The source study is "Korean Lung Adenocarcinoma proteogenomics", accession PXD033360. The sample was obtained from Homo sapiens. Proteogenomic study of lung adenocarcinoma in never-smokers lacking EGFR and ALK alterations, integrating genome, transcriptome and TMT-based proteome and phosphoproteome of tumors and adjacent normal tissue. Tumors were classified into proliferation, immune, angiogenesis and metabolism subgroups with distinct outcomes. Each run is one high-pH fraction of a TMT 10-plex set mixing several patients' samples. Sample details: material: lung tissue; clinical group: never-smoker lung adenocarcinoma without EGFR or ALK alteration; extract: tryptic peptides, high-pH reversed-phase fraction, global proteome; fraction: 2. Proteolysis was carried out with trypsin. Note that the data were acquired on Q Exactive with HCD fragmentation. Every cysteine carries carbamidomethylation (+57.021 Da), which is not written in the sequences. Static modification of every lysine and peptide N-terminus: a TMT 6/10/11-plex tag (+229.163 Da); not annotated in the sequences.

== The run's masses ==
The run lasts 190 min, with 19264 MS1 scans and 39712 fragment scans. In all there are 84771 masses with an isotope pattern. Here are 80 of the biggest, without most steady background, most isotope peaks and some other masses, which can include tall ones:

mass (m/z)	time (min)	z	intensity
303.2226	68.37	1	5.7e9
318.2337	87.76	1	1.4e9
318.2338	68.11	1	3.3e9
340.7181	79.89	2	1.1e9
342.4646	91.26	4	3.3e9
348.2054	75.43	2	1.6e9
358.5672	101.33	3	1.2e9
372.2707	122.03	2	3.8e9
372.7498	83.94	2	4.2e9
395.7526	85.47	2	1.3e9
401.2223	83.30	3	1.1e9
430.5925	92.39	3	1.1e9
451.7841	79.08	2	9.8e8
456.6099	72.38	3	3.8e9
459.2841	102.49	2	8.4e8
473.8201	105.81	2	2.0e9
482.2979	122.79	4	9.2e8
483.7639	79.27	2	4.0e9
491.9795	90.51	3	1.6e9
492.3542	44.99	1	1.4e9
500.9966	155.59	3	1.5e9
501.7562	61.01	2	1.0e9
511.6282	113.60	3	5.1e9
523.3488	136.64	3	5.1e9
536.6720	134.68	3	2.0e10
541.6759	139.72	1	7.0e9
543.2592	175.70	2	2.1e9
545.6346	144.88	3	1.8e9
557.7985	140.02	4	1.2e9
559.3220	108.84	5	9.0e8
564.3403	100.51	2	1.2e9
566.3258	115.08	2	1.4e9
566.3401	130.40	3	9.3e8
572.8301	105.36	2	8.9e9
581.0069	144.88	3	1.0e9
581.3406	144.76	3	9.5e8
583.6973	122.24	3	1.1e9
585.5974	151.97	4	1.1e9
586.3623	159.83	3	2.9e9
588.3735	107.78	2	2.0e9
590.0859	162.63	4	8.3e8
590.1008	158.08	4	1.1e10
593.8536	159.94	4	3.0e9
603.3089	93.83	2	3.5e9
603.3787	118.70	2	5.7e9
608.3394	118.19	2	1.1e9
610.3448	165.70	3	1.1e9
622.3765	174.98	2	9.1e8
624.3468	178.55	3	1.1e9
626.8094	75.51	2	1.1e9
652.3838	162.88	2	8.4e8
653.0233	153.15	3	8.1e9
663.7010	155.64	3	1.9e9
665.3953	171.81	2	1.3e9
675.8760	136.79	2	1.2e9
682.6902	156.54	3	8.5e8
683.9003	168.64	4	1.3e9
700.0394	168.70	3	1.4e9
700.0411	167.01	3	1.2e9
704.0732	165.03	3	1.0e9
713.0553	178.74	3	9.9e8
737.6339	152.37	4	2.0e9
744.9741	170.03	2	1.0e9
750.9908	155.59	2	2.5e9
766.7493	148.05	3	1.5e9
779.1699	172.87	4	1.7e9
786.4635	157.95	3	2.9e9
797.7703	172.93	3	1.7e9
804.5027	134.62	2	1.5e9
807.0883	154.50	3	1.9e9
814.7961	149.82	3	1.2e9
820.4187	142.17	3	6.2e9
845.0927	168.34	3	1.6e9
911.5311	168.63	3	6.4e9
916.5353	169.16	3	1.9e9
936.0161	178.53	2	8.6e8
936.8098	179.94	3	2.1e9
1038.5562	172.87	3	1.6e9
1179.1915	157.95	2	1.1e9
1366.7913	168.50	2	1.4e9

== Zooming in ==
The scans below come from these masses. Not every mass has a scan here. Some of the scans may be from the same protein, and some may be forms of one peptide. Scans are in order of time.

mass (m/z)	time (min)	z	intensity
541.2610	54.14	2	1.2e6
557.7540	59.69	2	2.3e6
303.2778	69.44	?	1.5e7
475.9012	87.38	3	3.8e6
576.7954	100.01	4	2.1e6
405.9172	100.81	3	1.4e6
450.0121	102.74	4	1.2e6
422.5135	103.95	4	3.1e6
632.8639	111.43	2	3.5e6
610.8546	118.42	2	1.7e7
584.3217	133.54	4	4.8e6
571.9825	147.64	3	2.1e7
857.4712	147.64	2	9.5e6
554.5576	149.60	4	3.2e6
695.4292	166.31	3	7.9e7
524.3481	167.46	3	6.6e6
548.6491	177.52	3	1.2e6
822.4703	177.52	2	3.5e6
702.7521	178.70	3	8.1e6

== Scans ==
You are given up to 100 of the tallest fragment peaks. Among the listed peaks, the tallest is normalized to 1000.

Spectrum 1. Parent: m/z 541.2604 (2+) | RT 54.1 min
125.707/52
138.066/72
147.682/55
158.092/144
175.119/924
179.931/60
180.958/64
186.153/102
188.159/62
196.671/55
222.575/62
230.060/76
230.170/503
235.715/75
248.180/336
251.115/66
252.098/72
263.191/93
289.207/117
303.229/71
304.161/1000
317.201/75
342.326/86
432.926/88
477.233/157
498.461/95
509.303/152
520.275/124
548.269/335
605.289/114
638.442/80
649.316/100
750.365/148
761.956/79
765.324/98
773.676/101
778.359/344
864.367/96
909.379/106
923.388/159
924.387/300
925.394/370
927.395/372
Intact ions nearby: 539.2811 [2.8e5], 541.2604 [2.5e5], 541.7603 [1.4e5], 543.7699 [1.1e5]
Peak identities: 175.119 (y1 +R); 304.161 (y2 +E); 605.289 (y5 +ATE); 765.324 (y6 +C); 317.201 (b1 +S); 477.233 (b2 +C); 548.269 (b3 +A); 649.316 (b4 +T); 778.359 (b5 +E); 158.092 (y1-NH3); 289.207 (a1); 520.275 (a3); 750.365 (a5); 230.170 (cleaved tag)
Rank 1: SCATEER
ID confidence: firm
Not ruled out: -

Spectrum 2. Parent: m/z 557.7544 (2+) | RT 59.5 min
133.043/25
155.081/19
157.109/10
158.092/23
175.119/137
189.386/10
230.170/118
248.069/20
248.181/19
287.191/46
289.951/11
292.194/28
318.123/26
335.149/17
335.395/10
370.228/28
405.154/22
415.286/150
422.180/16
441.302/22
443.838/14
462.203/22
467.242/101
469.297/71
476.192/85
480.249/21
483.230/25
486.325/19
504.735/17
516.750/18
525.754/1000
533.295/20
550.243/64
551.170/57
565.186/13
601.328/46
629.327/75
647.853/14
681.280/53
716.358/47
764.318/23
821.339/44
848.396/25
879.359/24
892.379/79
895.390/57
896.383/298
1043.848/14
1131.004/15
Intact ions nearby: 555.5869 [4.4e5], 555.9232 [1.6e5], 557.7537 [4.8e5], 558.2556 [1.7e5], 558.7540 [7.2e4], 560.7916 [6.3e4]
Peak identities: 175.119 (y1 +R); 335.149 (y2 +C); 422.180 (y3 +S); 681.280 (y5 +VC); 287.191 (b1 +G); 533.295 (b3 +M(ox)V); 157.109 (y1-H2O); 158.092 (y1-NH3); 318.123 (y2-NH3); 405.154 (y3-NH3); 565.186 (y4-NH3); 764.318 (y6-CH4SO); 370.228 (b2-CH4SO); 469.297 (b3-CH4SO); 629.327 (b4-CH4SO); 716.358 (b5-CH4SO); 525.754 (parent-CH4SO(2+)); 133.043 (imm C(cam)); 230.170 (cleaved tag)
Rank 1: GM(ox)VCSCR
ID confidence: good
Not ruled out: -

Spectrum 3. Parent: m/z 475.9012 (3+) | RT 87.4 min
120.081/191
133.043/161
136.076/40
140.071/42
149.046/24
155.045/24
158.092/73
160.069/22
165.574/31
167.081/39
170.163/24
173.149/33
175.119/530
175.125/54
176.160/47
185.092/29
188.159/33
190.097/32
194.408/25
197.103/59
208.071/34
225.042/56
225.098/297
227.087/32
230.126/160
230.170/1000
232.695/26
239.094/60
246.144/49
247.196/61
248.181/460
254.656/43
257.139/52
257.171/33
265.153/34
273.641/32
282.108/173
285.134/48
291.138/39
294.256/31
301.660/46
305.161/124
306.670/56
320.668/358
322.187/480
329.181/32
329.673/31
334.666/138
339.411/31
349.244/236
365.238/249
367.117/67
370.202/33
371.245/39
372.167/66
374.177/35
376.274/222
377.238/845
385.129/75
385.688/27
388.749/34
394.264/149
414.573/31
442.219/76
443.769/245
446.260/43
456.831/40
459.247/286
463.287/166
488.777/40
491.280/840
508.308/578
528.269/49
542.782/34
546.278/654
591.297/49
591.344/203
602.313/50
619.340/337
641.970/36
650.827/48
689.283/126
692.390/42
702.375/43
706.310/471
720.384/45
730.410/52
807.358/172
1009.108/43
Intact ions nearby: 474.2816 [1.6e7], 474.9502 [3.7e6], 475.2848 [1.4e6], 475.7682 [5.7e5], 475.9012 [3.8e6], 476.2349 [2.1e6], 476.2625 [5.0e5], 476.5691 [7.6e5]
Peak identities: 175.119 (y1 +R); 322.187 (y2 +F); 459.247 (y3 +H); 230.126 (y3(2+)); 546.278 (y4 +S); 273.641 (y4(2+)); 706.310 (y5 +C); 807.358 (y6 +T); 377.238 (b1 +F); 491.280 (b2 +N); 619.340 (b3 +Q); 720.384 (b4 +T); 158.092 (y1-NH3); 305.161 (y2-NH3); 442.219 (y3-NH3); 528.269 (y4-H2O); 689.283 (y5-NH3); 602.313 (b3-NH3); 702.375 (b4-H2O); 349.244 (a1); 463.287 (a2); 591.344 (a3); 692.390 (a4); 197.103 (internal SH-CO); 225.098 (internal SH); 257.139 (internal HF-CO); 285.134 (internal HF); 367.117 (internal CSH-H2O); 372.167 (internal SHF); 385.129 (internal CSH); 120.081 (imm F); 133.043 (imm C(cam)); 230.170 (cleaved tag)
Rank 1: FNQTCSHFR
ID confidence: firm
Not ruled out: -

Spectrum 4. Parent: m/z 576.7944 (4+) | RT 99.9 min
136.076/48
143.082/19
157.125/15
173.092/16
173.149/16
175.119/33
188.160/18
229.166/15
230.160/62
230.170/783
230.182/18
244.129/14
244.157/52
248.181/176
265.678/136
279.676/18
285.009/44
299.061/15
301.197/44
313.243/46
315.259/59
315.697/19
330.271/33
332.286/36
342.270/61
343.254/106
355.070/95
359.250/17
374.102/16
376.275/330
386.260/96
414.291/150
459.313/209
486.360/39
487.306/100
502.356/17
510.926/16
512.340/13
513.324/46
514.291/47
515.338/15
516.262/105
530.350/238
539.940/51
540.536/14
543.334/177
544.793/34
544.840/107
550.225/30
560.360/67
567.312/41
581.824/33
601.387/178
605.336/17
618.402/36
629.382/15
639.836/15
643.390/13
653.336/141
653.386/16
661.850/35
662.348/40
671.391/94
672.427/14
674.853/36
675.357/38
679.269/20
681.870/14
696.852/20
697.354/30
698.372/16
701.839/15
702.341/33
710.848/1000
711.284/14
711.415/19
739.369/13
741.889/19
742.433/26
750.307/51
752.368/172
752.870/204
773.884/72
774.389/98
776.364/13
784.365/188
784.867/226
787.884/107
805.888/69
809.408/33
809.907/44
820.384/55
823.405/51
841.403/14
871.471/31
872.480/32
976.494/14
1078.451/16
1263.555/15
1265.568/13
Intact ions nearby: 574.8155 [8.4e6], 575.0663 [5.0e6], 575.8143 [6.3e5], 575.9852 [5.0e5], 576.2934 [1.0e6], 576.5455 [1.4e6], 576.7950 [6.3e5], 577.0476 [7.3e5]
Peak identities: 376.275 (y1 +K); 343.254 (b1 +L); 414.291 (b2 +A); 543.334 (b3 +E); 671.391 (b4 +Q); 742.433 (b5 +A); 871.471 (b6 +E); 514.291 (b7(2+) +R); 653.336 (b9(2+) +YD); 710.848 (b10(2+) +D); 784.365 (b11(2+) +M(ox)); 359.250 (y1-NH3); 653.386 (b4-H2O); 701.839 (b10-H2O(2+)); 702.341 (b10-NH3(2+)); 315.259 (a1); 515.338 (a3); 550.225 (internal RYDD); 136.076 (imm Y); 230.170 (cleaved tag); 784.867 (b11(2+) iso1); 872.480 (b6 iso1)
Rank 1: LAEQAERYDDM(ox)ASAMK at M+1
ID confidence: fair
Not ruled out: LAEQAERYDDMASAM(ox)K at M+1 [speculative]
Too few site-determining ions to place the modification firmly.

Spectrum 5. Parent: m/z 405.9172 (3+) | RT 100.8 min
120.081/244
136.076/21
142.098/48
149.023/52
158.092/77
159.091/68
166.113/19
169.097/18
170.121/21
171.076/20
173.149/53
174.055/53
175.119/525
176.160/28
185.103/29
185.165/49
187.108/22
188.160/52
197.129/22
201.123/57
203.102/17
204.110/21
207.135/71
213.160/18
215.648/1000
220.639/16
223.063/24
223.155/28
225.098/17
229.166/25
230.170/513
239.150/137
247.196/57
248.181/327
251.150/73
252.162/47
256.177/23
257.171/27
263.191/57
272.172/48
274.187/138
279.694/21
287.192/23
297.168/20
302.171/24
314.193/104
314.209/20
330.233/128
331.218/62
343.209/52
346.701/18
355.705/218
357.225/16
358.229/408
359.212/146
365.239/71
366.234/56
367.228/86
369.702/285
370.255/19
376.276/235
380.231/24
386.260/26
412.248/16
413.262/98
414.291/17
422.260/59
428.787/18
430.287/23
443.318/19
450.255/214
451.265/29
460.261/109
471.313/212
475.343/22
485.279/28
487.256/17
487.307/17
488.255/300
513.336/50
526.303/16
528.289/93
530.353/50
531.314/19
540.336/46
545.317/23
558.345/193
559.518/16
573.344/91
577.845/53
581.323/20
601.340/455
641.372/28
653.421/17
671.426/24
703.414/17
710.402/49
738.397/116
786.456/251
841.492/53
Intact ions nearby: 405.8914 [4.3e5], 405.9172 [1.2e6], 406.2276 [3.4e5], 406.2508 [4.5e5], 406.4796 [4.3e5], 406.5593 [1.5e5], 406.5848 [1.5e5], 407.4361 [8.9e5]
Peak identities: 175.119 (y1 +R); 331.218 (y2 +R); 166.113 (y2(2+)); 430.287 (y3 +V); 215.648 (y3(2+)); 545.317 (y4 +D); 358.229 (b1 +Q); 471.313 (b2 +L); 558.345 (b3 +S); 671.426 (b4 +L); 786.456 (b5 +D); 158.092 (y1-NH3); 314.193 (y2-NH3); 413.262 (y3-NH3); 207.135 (y3-NH3(2+)); 528.289 (y4-NH3); 641.372 (y5-NH3); 841.492 (y7-NH3); 540.336 (b3-H2O); 653.421 (b4-H2O); 330.233 (a1); 443.318 (a2); 530.353 (a3); 314.209 (internal LSL); 230.170 (cleaved tag)
Rank 1: QLSLDVRR
ID confidence: firm
Not ruled out: -

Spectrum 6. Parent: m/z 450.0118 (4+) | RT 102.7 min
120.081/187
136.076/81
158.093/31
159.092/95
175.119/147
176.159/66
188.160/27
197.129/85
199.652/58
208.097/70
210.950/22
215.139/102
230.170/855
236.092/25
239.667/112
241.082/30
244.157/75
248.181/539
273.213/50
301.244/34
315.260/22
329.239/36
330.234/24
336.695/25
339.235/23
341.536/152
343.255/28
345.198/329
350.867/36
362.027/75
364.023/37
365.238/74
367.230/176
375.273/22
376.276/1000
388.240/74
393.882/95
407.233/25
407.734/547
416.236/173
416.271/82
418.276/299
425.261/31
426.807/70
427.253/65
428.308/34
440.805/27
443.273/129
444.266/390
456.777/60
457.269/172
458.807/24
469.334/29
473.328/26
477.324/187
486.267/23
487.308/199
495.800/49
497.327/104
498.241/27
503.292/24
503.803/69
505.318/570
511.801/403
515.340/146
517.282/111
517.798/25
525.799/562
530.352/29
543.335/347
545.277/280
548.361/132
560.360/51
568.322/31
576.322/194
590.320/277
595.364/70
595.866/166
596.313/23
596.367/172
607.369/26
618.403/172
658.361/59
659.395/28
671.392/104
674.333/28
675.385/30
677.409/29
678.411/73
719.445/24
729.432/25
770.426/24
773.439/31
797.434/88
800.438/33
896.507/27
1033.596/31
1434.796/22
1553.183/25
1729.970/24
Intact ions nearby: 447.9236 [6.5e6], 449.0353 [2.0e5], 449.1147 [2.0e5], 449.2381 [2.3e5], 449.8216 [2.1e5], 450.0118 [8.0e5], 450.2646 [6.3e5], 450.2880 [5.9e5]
Peak identities: 376.276 (y1 +K); 505.318 (y2 +E); 618.403 (y3 +L); 345.198 (b1 +D); 416.236 (b2 +A); 545.277 (b3 +E); 658.361 (b4 +L); 407.734 (b5(2+) +R); 457.269 (b6(2+) +V); 525.799 (b7(2+) +H); 350.867 (b7(3+)); 590.320 (b8(2+) +E); 393.882 (b8(3+)); 487.308 (y2-H2O); 244.157 (y2-H2O(2+)); 729.432 (y4-H2O); 797.434 (b5-NH3); 896.507 (b6-NH3); 388.240 (a2); 517.282 (a3); 230.170 (cleaved tag)
Rank 1: DAELRVHELEK
ID confidence: firm
Not ruled out: -

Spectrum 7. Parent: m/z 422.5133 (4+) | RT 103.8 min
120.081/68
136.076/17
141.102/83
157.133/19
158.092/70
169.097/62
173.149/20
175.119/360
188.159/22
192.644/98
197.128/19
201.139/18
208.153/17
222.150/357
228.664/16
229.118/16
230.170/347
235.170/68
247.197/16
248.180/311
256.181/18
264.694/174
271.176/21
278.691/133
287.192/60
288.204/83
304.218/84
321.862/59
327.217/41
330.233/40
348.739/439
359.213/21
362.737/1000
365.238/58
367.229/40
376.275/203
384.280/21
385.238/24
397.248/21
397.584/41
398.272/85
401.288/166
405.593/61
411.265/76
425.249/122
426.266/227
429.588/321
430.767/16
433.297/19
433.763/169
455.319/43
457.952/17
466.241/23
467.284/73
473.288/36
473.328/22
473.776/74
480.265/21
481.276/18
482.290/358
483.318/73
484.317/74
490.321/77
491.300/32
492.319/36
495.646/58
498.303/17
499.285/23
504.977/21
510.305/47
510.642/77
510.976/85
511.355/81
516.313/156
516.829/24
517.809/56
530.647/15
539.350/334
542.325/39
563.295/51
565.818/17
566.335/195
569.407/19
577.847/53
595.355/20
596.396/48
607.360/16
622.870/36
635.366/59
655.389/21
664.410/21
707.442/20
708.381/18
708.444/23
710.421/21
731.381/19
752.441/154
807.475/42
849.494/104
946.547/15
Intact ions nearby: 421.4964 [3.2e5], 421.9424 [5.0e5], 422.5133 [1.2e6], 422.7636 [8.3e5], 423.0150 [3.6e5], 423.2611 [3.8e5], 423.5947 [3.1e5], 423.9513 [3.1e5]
Peak identities: 175.119 (y1 +R); 288.204 (y2 +L); 401.288 (y3 +L); 516.313 (y4 +D); 385.238 (y6(2+) +PR); 433.763 (y7(2+) +P); 482.290 (y8(2+) +P); 321.862 (y8(3+)); 517.809 (y9(2+) +A); 566.335 (y10(2+) +P); 287.192 (b1 +G); 222.150 (b2(2+) +R); 278.691 (b3(2+) +L); 327.217 (b4(2+) +P); 362.737 (b5(2+) +A); 411.265 (b6(2+) +P); 429.588 (b10(3+)); 467.284 (b11(3+) +L); 504.977 (b12(3+) +L); 158.092 (y1-NH3); 271.176 (y2-NH3); 498.303 (y4-H2O); 499.285 (y4-NH3); 655.389 (y5-NH3); 752.441 (y6-NH3); 849.494 (y7-NH3); 425.249 (y7-NH3(2+)); 946.547 (y8-NH3); 473.288 (y8-H2O(2+)); 473.776 (y8-NH3(2+)); 426.266 (b2-NH3); 539.350 (b3-NH3); 707.442 (b5-NH3); 635.366 (b10-NH3(2+)); 141.102 (internal PA-CO); 169.097 (internal PA); 229.118 (internal DL); 466.241 (internal PPRD); 563.295 (internal PPPRD); 595.355 (internal PRDLL); 230.170 (cleaved tag)
Rank 1: GRLPAPPPRDLLR
ID confidence: firm
Not ruled out: -

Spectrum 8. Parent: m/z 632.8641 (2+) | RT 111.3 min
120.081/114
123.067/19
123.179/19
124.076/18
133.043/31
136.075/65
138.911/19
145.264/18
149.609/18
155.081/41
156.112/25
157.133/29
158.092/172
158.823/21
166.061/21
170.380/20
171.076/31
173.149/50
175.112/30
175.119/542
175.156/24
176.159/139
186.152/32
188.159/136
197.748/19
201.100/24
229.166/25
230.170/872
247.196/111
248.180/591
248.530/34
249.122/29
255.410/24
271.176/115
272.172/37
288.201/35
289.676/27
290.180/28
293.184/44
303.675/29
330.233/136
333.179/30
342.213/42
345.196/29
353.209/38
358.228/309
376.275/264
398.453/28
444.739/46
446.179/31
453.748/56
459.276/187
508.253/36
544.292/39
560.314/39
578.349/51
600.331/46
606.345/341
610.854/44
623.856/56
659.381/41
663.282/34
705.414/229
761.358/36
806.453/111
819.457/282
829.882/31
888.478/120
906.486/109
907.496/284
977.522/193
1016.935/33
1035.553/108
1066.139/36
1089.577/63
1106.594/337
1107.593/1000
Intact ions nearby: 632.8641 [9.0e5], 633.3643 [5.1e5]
Peak identities: 175.119 (y1 +R); 288.201 (y2 +I); 560.314 (y5 +NSA); 659.381 (y6 +V); 806.453 (y7 +F); 907.496 (y8 +T); 358.228 (b1 +Q); 459.276 (b2 +T); 606.345 (b3 +F); 705.414 (b4 +V); 819.457 (b5 +N); 906.486 (b6 +S); 977.522 (b7 +A); 158.092 (y1-NH3); 271.176 (y2-NH3); 342.213 (y3-NH3); 888.478 (b6-H2O); 330.233 (a1); 578.349 (a3); 623.856 (parent-H2O(2+)); 249.122 (internal TF); 120.081 (imm F); 230.170 (cleaved tag)
Rank 1: QTFVNSAIR
ID confidence: firm
Not ruled out: -

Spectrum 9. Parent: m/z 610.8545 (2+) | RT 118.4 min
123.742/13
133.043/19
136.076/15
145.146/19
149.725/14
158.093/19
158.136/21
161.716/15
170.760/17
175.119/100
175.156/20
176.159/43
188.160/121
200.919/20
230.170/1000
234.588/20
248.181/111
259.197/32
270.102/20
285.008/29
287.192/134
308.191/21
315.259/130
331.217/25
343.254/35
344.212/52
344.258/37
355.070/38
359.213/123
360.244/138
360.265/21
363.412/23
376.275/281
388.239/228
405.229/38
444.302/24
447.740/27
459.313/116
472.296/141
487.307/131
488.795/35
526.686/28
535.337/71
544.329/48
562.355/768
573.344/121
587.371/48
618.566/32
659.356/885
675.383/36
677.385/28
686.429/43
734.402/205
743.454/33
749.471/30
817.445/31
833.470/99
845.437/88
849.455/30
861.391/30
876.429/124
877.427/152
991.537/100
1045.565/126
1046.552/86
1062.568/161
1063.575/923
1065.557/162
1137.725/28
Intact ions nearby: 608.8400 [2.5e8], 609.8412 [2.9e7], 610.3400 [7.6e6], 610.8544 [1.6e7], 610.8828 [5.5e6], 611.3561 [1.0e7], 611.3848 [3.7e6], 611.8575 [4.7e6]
Peak identities: 376.275 (y1 +K); 562.355 (y2 +W); 677.385 (y3 +D); 734.402 (y4 +G); 833.470 (y5 +V); 287.192 (b1 +G); 388.239 (b2 +T); 487.307 (b3 +V); 544.329 (b4 +G); 659.356 (b5 +D); 845.437 (b6 +W); 259.197 (a1); 360.244 (a2); 459.313 (a3); 817.445 (a6); 230.170 (cleaved tag)
Rank 1: GTVGDWK
ID confidence: firm
Not ruled out: -

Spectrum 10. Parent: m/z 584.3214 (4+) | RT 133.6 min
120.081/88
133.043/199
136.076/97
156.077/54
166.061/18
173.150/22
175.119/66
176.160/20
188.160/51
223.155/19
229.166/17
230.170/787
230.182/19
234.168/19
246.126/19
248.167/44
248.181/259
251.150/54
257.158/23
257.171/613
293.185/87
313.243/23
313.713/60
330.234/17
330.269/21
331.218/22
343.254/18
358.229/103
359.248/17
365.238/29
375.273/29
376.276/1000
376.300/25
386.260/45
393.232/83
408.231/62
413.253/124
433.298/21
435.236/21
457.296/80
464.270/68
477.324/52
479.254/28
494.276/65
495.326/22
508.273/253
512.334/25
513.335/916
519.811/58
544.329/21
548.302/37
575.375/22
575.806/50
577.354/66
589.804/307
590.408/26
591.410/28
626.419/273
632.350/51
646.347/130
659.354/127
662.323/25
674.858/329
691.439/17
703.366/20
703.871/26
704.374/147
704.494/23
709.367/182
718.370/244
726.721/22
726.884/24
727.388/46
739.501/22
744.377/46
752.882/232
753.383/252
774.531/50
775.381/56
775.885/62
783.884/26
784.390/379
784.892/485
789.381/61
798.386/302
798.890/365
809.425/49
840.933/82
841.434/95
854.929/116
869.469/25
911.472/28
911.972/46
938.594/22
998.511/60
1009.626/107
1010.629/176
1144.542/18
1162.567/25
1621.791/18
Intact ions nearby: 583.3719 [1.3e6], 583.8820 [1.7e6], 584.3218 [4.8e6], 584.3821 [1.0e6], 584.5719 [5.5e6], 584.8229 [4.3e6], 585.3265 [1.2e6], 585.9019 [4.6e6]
Peak identities: 376.276 (y1 +K); 513.335 (y2 +H); 257.171 (y2(2+)); 626.419 (y3 +L); 313.713 (y3(2+)); 739.501 (y4 +L); 358.229 (b1 +Q); 457.296 (b2 +V); 544.329 (b3 +S); 659.354 (b4 +D); 408.231 (b5(2+) +R); 508.273 (b7(2+) +AE); 589.804 (b8(2+) +Y); 646.347 (b9(2+) +L); 674.858 (b10(2+) +G); 718.370 (b11(2+) +S); 798.386 (b12(2+) +C); 854.929 (b13(2+) +L); 911.472 (b14(2+) +L); 359.248 (y1-NH3); 495.326 (y2-H2O); 869.469 (b6-NH3); 435.236 (b6-NH3(2+)); 998.511 (b7-NH3); 709.367 (b11-H2O(2+)); 789.381 (b12-H2O(2+)); 330.234 (a1); 223.155 (internal LH-CO); 251.150 (internal LH); 133.043 (imm C(cam)); 136.076 (imm Y); 230.170 (cleaved tag); 798.890 (b12(2+) iso1); 911.972 (b14(2+) iso1)
Rank 1: QVSDRAEYLGSCLLHK
ID confidence: firm
Not ruled out: -

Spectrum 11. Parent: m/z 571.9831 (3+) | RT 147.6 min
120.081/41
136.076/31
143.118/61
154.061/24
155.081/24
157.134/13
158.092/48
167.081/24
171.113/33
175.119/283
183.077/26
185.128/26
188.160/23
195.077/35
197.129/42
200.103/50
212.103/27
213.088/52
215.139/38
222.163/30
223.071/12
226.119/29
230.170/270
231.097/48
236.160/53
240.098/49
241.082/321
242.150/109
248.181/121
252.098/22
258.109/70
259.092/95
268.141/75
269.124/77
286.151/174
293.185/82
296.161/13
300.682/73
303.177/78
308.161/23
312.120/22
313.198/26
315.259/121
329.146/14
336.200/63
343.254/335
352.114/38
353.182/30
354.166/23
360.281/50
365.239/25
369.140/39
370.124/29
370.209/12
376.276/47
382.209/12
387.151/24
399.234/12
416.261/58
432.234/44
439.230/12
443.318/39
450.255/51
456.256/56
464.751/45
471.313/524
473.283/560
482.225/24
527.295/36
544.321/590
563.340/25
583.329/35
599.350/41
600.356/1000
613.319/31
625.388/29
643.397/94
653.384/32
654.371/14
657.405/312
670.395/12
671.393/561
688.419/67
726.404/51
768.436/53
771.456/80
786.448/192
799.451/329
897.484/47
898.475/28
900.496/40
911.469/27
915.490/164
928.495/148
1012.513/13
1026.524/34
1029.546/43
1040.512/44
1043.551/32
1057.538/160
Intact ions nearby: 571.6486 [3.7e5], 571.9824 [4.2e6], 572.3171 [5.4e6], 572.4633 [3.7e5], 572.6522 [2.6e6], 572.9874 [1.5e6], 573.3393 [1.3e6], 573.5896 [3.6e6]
Peak identities: 175.119 (y1 +R); 303.177 (y2 +Q); 416.261 (y3 +L); 473.283 (y4 +G); 544.321 (y5 +A); 657.405 (y6 +L); 786.448 (y7 +E); 915.490 (y8 +E); 1043.551 (y9 +Q); 343.254 (b1 +L); 471.313 (b2 +Q); 600.356 (b3 +E); 671.393 (b4 +A); 799.451 (b5 +Q); 928.495 (b6 +E); 1057.538 (b7 +E); 158.092 (y1-NH3); 286.151 (y2-NH3); 399.234 (y3-NH3); 456.256 (y4-NH3); 527.295 (y5-NH3); 768.436 (y7-H2O); 897.484 (y8-H2O); 1026.524 (y9-NH3); 613.319 (y11-H2O(2+)); 583.329 (b3-NH3); 653.384 (b4-H2O); 654.371 (b4-NH3); 911.469 (b6-NH3); 1040.512 (b7-NH3); 315.259 (a1); 443.318 (a2); 643.397 (a4); 771.456 (a5); 900.496 (a6); 1029.546 (a7); 143.118 (internal GL-CO); 157.134 (internal LA-CO); 171.113 (internal GL); 185.128 (internal LA); 200.103 (internal AQ); 231.097 (internal EE-CO); 240.098 (internal QE-H2O); 241.082 (internal EE-H2O); 242.150 (internal LQ); 258.109 (internal QE); 259.092 (internal EE); 329.146 (internal QEA); 369.140 (internal QEE-H2O); 370.209 (internal AGLQ); 387.151 (internal QEE); 230.170 (cleaved tag)
Rank 1: LQEAQEELAGLQR
ID confidence: firm
Not ruled out: -

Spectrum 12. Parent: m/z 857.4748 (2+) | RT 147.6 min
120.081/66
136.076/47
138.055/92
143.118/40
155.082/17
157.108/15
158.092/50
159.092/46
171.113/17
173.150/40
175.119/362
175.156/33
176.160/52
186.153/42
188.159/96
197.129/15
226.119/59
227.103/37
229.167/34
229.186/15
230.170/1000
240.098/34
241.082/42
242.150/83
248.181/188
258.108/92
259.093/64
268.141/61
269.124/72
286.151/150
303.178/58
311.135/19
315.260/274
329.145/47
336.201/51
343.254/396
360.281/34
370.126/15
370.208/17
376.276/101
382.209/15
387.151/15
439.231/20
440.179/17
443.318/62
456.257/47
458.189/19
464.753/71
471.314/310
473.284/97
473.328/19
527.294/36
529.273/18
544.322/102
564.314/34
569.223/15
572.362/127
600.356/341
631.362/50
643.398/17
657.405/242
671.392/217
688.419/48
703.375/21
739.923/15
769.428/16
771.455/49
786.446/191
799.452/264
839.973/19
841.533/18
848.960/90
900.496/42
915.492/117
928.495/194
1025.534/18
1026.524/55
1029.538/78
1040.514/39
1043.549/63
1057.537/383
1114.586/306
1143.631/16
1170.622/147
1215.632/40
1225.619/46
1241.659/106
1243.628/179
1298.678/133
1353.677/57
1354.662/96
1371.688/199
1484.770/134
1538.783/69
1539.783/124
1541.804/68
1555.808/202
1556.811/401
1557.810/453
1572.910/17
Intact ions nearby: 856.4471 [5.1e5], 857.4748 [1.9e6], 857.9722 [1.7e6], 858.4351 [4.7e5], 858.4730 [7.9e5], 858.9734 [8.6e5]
The same neutral mass as scan 11, at another charge and at about the same time. Shared peaks include that scan's y1, y2, y4, y5, y6, y7, y8 and y9.
Peak identities: 175.119 (y1 +R); 303.178 (y2 +Q); 473.284 (y4 +GL); 544.322 (y5 +A); 657.405 (y6 +L); 786.446 (y7 +E); 915.492 (y8 +E); 1043.549 (y9 +Q); 1114.586 (y10 +A); 1243.628 (y11 +E); 1371.688 (y12 +Q); 343.254 (b1 +L); 471.314 (b2 +Q); 600.356 (b3 +E); 671.392 (b4 +A); 799.452 (b5 +Q); 928.495 (b6 +E); 1057.537 (b7 +E); 1170.622 (b8 +L); 1241.659 (b9 +A); 1298.678 (b10 +G); 157.108 (y1-H2O); 158.092 (y1-NH3); 286.151 (y2-NH3); 456.257 (y4-NH3); 527.294 (y5-NH3); 769.428 (y7-NH3); 1025.534 (y9-H2O); 1026.524 (y9-NH3); 1225.619 (y11-H2O); 1353.677 (y12-H2O); 1354.662 (y12-NH3); 1040.514 (b7-NH3); 315.260 (a1); 443.318 (a2); 572.362 (a3); 643.398 (a4); 771.455 (a5); 900.496 (a6); 1029.538 (a7); 848.960 (parent-NH3(2+)); 143.118 (internal GL-CO); 171.113 (internal GL); 240.098 (internal QE-H2O); 241.082 (internal EE-H2O); 242.150 (internal LQ); 258.108 (internal QE); 259.093 (internal EE); 311.135 (internal QEA-H2O); 329.145 (internal QEA); 370.208 (internal AGLQ); 387.151 (internal QEE); 458.189 (internal EAQE); 230.170 (cleaved tag)
Rank 1: LQEAQEELAGLQR
ID confidence: good
Not ruled out: -

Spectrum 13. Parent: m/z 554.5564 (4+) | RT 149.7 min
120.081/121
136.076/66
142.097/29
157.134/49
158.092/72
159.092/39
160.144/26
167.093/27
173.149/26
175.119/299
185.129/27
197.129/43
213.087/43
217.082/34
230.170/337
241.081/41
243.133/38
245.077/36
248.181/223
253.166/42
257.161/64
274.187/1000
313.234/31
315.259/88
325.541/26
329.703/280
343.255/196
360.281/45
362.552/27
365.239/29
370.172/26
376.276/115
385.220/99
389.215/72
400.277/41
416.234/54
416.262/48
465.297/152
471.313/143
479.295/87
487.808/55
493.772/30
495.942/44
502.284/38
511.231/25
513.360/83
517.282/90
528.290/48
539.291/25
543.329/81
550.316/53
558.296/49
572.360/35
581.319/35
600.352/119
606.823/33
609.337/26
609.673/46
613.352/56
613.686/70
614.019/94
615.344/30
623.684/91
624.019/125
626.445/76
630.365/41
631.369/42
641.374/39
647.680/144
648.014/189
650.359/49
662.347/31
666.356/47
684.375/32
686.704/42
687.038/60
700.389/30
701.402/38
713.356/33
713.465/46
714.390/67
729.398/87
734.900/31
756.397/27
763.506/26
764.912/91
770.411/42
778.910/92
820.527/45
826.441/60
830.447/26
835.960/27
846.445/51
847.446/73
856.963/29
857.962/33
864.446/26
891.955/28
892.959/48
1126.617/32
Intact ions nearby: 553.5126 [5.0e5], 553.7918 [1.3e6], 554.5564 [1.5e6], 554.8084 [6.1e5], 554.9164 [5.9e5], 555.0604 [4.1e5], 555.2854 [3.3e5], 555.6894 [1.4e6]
Peak identities: 175.119 (y1 +R); 274.187 (y2 +V); 389.215 (y3 +D); 329.703 (y5(2+) +LR); 493.772 (y8(2+) +AQE); 550.316 (y9(2+) +L); 495.942 (y12(3+) +TER); 343.255 (b1 +I); 471.313 (b2 +Q); 600.352 (b3 +E); 729.398 (b4 +E); 830.447 (b5 +T); 558.296 (b7(2+) +ER); 650.359 (b9(2+) +LA); 714.390 (b10(2+) +Q); 778.910 (b11(2+) +E); 609.337 (b13(3+) +LR); 647.680 (b14(3+) +D); 158.092 (y1-NH3); 257.161 (y2-NH3); 528.290 (y4-NH3); 641.374 (y5-NH3); 770.411 (y6-NH3); 385.220 (y6-H2O(2+)); 684.375 (y11-NH3(2+)); 734.900 (y12-NH3(2+)); 826.441 (b12-H2O(2+)); 315.259 (a1); 572.360 (a3); 701.402 (a4); 157.134 (internal LA-CO); 185.129 (internal LA); 243.133 (internal EL); 230.170 (cleaved tag); 609.673 (b13(3+) iso1); 648.014 (b14(3+) iso1)
Rank 1: IQEETERLAQELRDVR at M+1
ID confidence: firm
Not ruled out: -

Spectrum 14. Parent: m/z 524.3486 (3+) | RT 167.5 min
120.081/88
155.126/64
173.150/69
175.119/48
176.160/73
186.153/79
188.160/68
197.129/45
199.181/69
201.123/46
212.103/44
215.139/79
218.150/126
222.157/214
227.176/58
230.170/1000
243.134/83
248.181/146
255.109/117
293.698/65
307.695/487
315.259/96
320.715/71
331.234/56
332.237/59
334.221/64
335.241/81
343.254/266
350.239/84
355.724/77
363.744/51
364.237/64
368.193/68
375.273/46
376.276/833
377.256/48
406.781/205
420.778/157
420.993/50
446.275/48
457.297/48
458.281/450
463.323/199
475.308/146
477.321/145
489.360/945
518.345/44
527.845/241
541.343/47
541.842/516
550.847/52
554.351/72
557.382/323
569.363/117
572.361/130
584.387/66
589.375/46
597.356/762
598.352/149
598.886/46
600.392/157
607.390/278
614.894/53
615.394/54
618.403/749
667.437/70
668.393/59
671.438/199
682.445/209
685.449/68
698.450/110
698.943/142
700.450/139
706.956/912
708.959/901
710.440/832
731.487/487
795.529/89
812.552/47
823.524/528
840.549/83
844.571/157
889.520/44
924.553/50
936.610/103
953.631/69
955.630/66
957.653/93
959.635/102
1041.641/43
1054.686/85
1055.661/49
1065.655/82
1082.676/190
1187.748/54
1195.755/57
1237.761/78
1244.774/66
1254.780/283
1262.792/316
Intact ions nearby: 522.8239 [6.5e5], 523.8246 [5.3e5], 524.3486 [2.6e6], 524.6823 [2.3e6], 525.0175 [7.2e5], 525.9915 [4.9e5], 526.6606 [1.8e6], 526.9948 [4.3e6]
Peak identities: 376.276 (y1 +K); 489.360 (y2 +L); 618.403 (y3 +E); 731.487 (y4 +L); 844.571 (y5 +I); 957.653 (y6 +L); 557.382 (y7(2+) +R); 614.894 (y8(2+) +D); 343.254 (b1 +I); 458.281 (b2 +D); 307.695 (b3(2+) +R); 364.237 (b4(2+) +L); 840.549 (b5 +I); 420.778 (b5(2+)); 953.631 (b6 +L); 477.321 (b6(2+)); 1082.676 (b7 +E); 541.842 (b7(2+)); 1195.755 (b8 +L); 600.392 (y3-H2O); 597.356 (b3-NH3); 710.440 (b4-NH3); 355.724 (b4-NH3(2+)); 823.524 (b5-NH3); 936.610 (b6-NH3); 1065.655 (b7-NH3); 589.375 (b8-H2O(2+)); 315.259 (a1); 812.552 (a5); 1054.686 (a7); 518.345 (parent-H2O(3+)); 199.181 (internal LI-CO); 215.139 (internal LE-CO); 227.176 (internal LI); 243.134 (internal LE); 230.170 (cleaved tag); 615.394 (y8(2+) iso1)
Rank 1: IDRLILELK
ID confidence: good
Not ruled out: LDRLLLELK [speculative]
Mass alone cannot separate the I and L versions.

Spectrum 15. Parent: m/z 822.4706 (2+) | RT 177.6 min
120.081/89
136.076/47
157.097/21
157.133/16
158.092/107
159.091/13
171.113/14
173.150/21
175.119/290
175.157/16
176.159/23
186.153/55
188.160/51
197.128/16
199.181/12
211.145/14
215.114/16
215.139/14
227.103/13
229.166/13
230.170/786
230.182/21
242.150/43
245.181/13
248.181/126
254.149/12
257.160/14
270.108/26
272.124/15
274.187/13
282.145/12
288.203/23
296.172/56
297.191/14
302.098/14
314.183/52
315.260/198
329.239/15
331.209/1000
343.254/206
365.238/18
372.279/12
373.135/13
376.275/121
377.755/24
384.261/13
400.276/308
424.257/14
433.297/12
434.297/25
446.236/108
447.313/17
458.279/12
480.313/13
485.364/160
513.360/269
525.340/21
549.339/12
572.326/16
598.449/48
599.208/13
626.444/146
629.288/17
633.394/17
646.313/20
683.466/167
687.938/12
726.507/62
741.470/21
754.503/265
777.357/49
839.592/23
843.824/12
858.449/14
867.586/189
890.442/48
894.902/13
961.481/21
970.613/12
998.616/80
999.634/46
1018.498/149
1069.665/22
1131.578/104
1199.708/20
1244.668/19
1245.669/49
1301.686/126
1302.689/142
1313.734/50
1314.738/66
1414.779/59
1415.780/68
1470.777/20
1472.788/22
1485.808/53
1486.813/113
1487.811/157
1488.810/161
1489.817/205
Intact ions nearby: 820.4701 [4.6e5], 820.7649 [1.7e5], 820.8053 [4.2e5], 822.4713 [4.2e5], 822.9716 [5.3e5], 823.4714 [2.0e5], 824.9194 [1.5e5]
Peak identities: 175.119 (y1 +R); 274.187 (y2 +V); 331.209 (y3 +G); 446.236 (y4 +D); 646.313 (y6 +AE); 777.357 (y7 +M); 890.442 (y8 +L); 961.481 (y9 +A); 1018.498 (y10 +G); 1131.578 (y11 +L); 1244.668 (y12 +L); 1301.686 (y13 +G); 343.254 (b1 +L); 400.276 (b2 +G); 513.360 (b3 +L); 626.444 (b4 +L); 683.466 (b5 +G); 754.503 (b6 +A); 867.586 (b7 +L); 1069.665 (b9 +MA); 1313.734 (b11 +ED); 158.092 (y1-NH3); 257.160 (y2-NH3); 314.183 (y3-NH3); 629.288 (y6-NH3); 315.260 (a1); 372.279 (a2); 485.364 (a3); 598.449 (a4); 726.507 (a6); 839.592 (a7); 157.097 (internal GV); 171.113 (internal GL); 242.150 (internal LGA); 272.124 (internal DGV); 302.098 (internal EDG); 373.135 (internal AEDG); 230.170 (cleaved tag); 1302.689 (y13 iso1); 1314.738 (b11 iso1)
Rank 1: LGLLGALMAEDGVR
ID confidence: firm
Not ruled out: -

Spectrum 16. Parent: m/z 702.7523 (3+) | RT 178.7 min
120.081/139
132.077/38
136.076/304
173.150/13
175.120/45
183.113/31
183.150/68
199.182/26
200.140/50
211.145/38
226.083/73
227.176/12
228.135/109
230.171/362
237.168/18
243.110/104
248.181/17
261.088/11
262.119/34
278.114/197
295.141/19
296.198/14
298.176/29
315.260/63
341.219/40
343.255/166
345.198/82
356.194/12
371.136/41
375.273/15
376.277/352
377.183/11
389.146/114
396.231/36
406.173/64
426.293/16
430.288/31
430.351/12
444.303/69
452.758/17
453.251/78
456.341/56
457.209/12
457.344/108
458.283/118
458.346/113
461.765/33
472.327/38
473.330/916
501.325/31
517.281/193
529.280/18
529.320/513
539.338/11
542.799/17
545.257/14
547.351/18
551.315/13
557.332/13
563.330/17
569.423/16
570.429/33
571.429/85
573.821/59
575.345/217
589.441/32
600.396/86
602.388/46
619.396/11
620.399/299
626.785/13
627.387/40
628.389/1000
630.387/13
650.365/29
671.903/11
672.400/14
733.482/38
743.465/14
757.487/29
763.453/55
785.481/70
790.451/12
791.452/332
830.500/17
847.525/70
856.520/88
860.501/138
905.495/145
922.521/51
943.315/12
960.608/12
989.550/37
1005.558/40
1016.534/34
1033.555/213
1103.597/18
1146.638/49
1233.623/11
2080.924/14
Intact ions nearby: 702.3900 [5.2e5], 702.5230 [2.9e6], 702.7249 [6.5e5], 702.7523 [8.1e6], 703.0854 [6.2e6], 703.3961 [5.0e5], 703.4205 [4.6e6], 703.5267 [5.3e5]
Peak identities: 376.277 (y1 +K); 473.330 (y2 +P); 237.168 (y2(2+)); 620.399 (y3 +F); 733.482 (y4 +I); 847.525 (y5 +N); 960.608 (y6 +L); 345.198 (b1 +D); 458.283 (b2 +L); 529.320 (b3 +A); 628.389 (b4 +V); 791.452 (b5 +Y); 905.495 (b6 +N); 1033.555 (b7 +Q); 1146.638 (b8 +L); 602.388 (y3-H2O); 830.500 (y5-NH3); 1016.534 (b7-NH3); 430.288 (a2); 501.325 (a3); 600.396 (a4); 1005.558 (a7); 199.182 (internal LL-CO); 200.140 (internal LN-CO); 227.176 (internal LL); 228.135 (internal LN); 243.110 (internal NQ); 278.114 (internal YN); 341.219 (internal LLN); 356.194 (internal NQL); 377.183 (internal VYN); 406.173 (internal YNQ); 120.081 (imm F); 136.076 (imm Y); 230.171 (cleaved tag)
Rank 1: DLAVYNQLLNIFPK
ID confidence: firm
Not ruled out: -
Further peaks fit a co-eluting peptide: ITMPIAFNEPLSFLQR [z=3] - 175.120 (y1); 444.303 (b2); 563.330 (y4); 575.345 (b3); 650.365 (y5); 672.400 (b4); 763.453 (y6); 785.481 (b5); 856.520 (b6); 860.501 (y7); 989.550 (y8)

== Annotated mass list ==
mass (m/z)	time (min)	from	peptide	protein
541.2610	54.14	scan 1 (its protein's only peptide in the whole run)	SCATEER	NPC1 (rests on one peptide)
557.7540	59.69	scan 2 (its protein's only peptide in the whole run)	GM(ox)VCSCR	DEFA4 (rests on one peptide)
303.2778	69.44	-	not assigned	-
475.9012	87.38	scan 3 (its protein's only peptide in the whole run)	FNQTCSHFR	PARP14 (rests on one peptide)
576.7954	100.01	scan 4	LAEQAERYDDM(ox)ASAMK at M+1 (site uncertain)	YWHAH
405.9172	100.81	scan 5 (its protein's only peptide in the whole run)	QLSLDVRR	PPAN (rests on one peptide)
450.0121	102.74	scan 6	DAELRVHELEK	CLIP2
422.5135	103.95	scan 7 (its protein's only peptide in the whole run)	GRLPAPPPRDLLR	TCIRG1 (rests on one peptide)
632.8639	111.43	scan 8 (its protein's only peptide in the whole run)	QTFVNSAIR	CHIT1 (rests on one peptide)
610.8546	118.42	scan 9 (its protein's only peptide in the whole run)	GTVGDWK	SULT1C2 (rests on one peptide)
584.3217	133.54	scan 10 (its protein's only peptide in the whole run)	QVSDRAEYLGSCLLHK	ACSL5 (rests on one peptide)
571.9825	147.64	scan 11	LQEAQEELAGLQR	CLIP2
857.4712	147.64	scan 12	LQEAQEELAGLQR	CLIP2
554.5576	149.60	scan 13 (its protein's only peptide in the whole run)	IQEETERLAQELRDVR at M+1	TCIRG1 (rests on one peptide)
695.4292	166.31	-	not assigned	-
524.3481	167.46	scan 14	IDRLILELK	EFTUD2 (or a close relative)
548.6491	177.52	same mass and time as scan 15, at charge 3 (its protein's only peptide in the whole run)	LGLLGALMAEDGVR	SENP3 (rests on one peptide)
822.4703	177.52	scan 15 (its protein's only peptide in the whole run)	LGLLGALMAEDGVR	SENP3 (rests on one peptide)
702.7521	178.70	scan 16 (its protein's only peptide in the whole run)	DLAVYNQLLNIFPK	ECSIT (rests on one peptide)

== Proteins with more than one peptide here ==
- Scans 6, 11 and 12: 2 peptides of CAP-Gly domain-containing linker protein 2 (CLIP2, Q9UDT6). These scans cover residues 689-701 and 727-737 of its 1046 residues.
- Scans 7 and 13: 2 peptides of V-type proton ATPase 116 kDa subunit a 3 (TCIRG1, Q13488). These scans cover residues 84-112 of its 830 residues.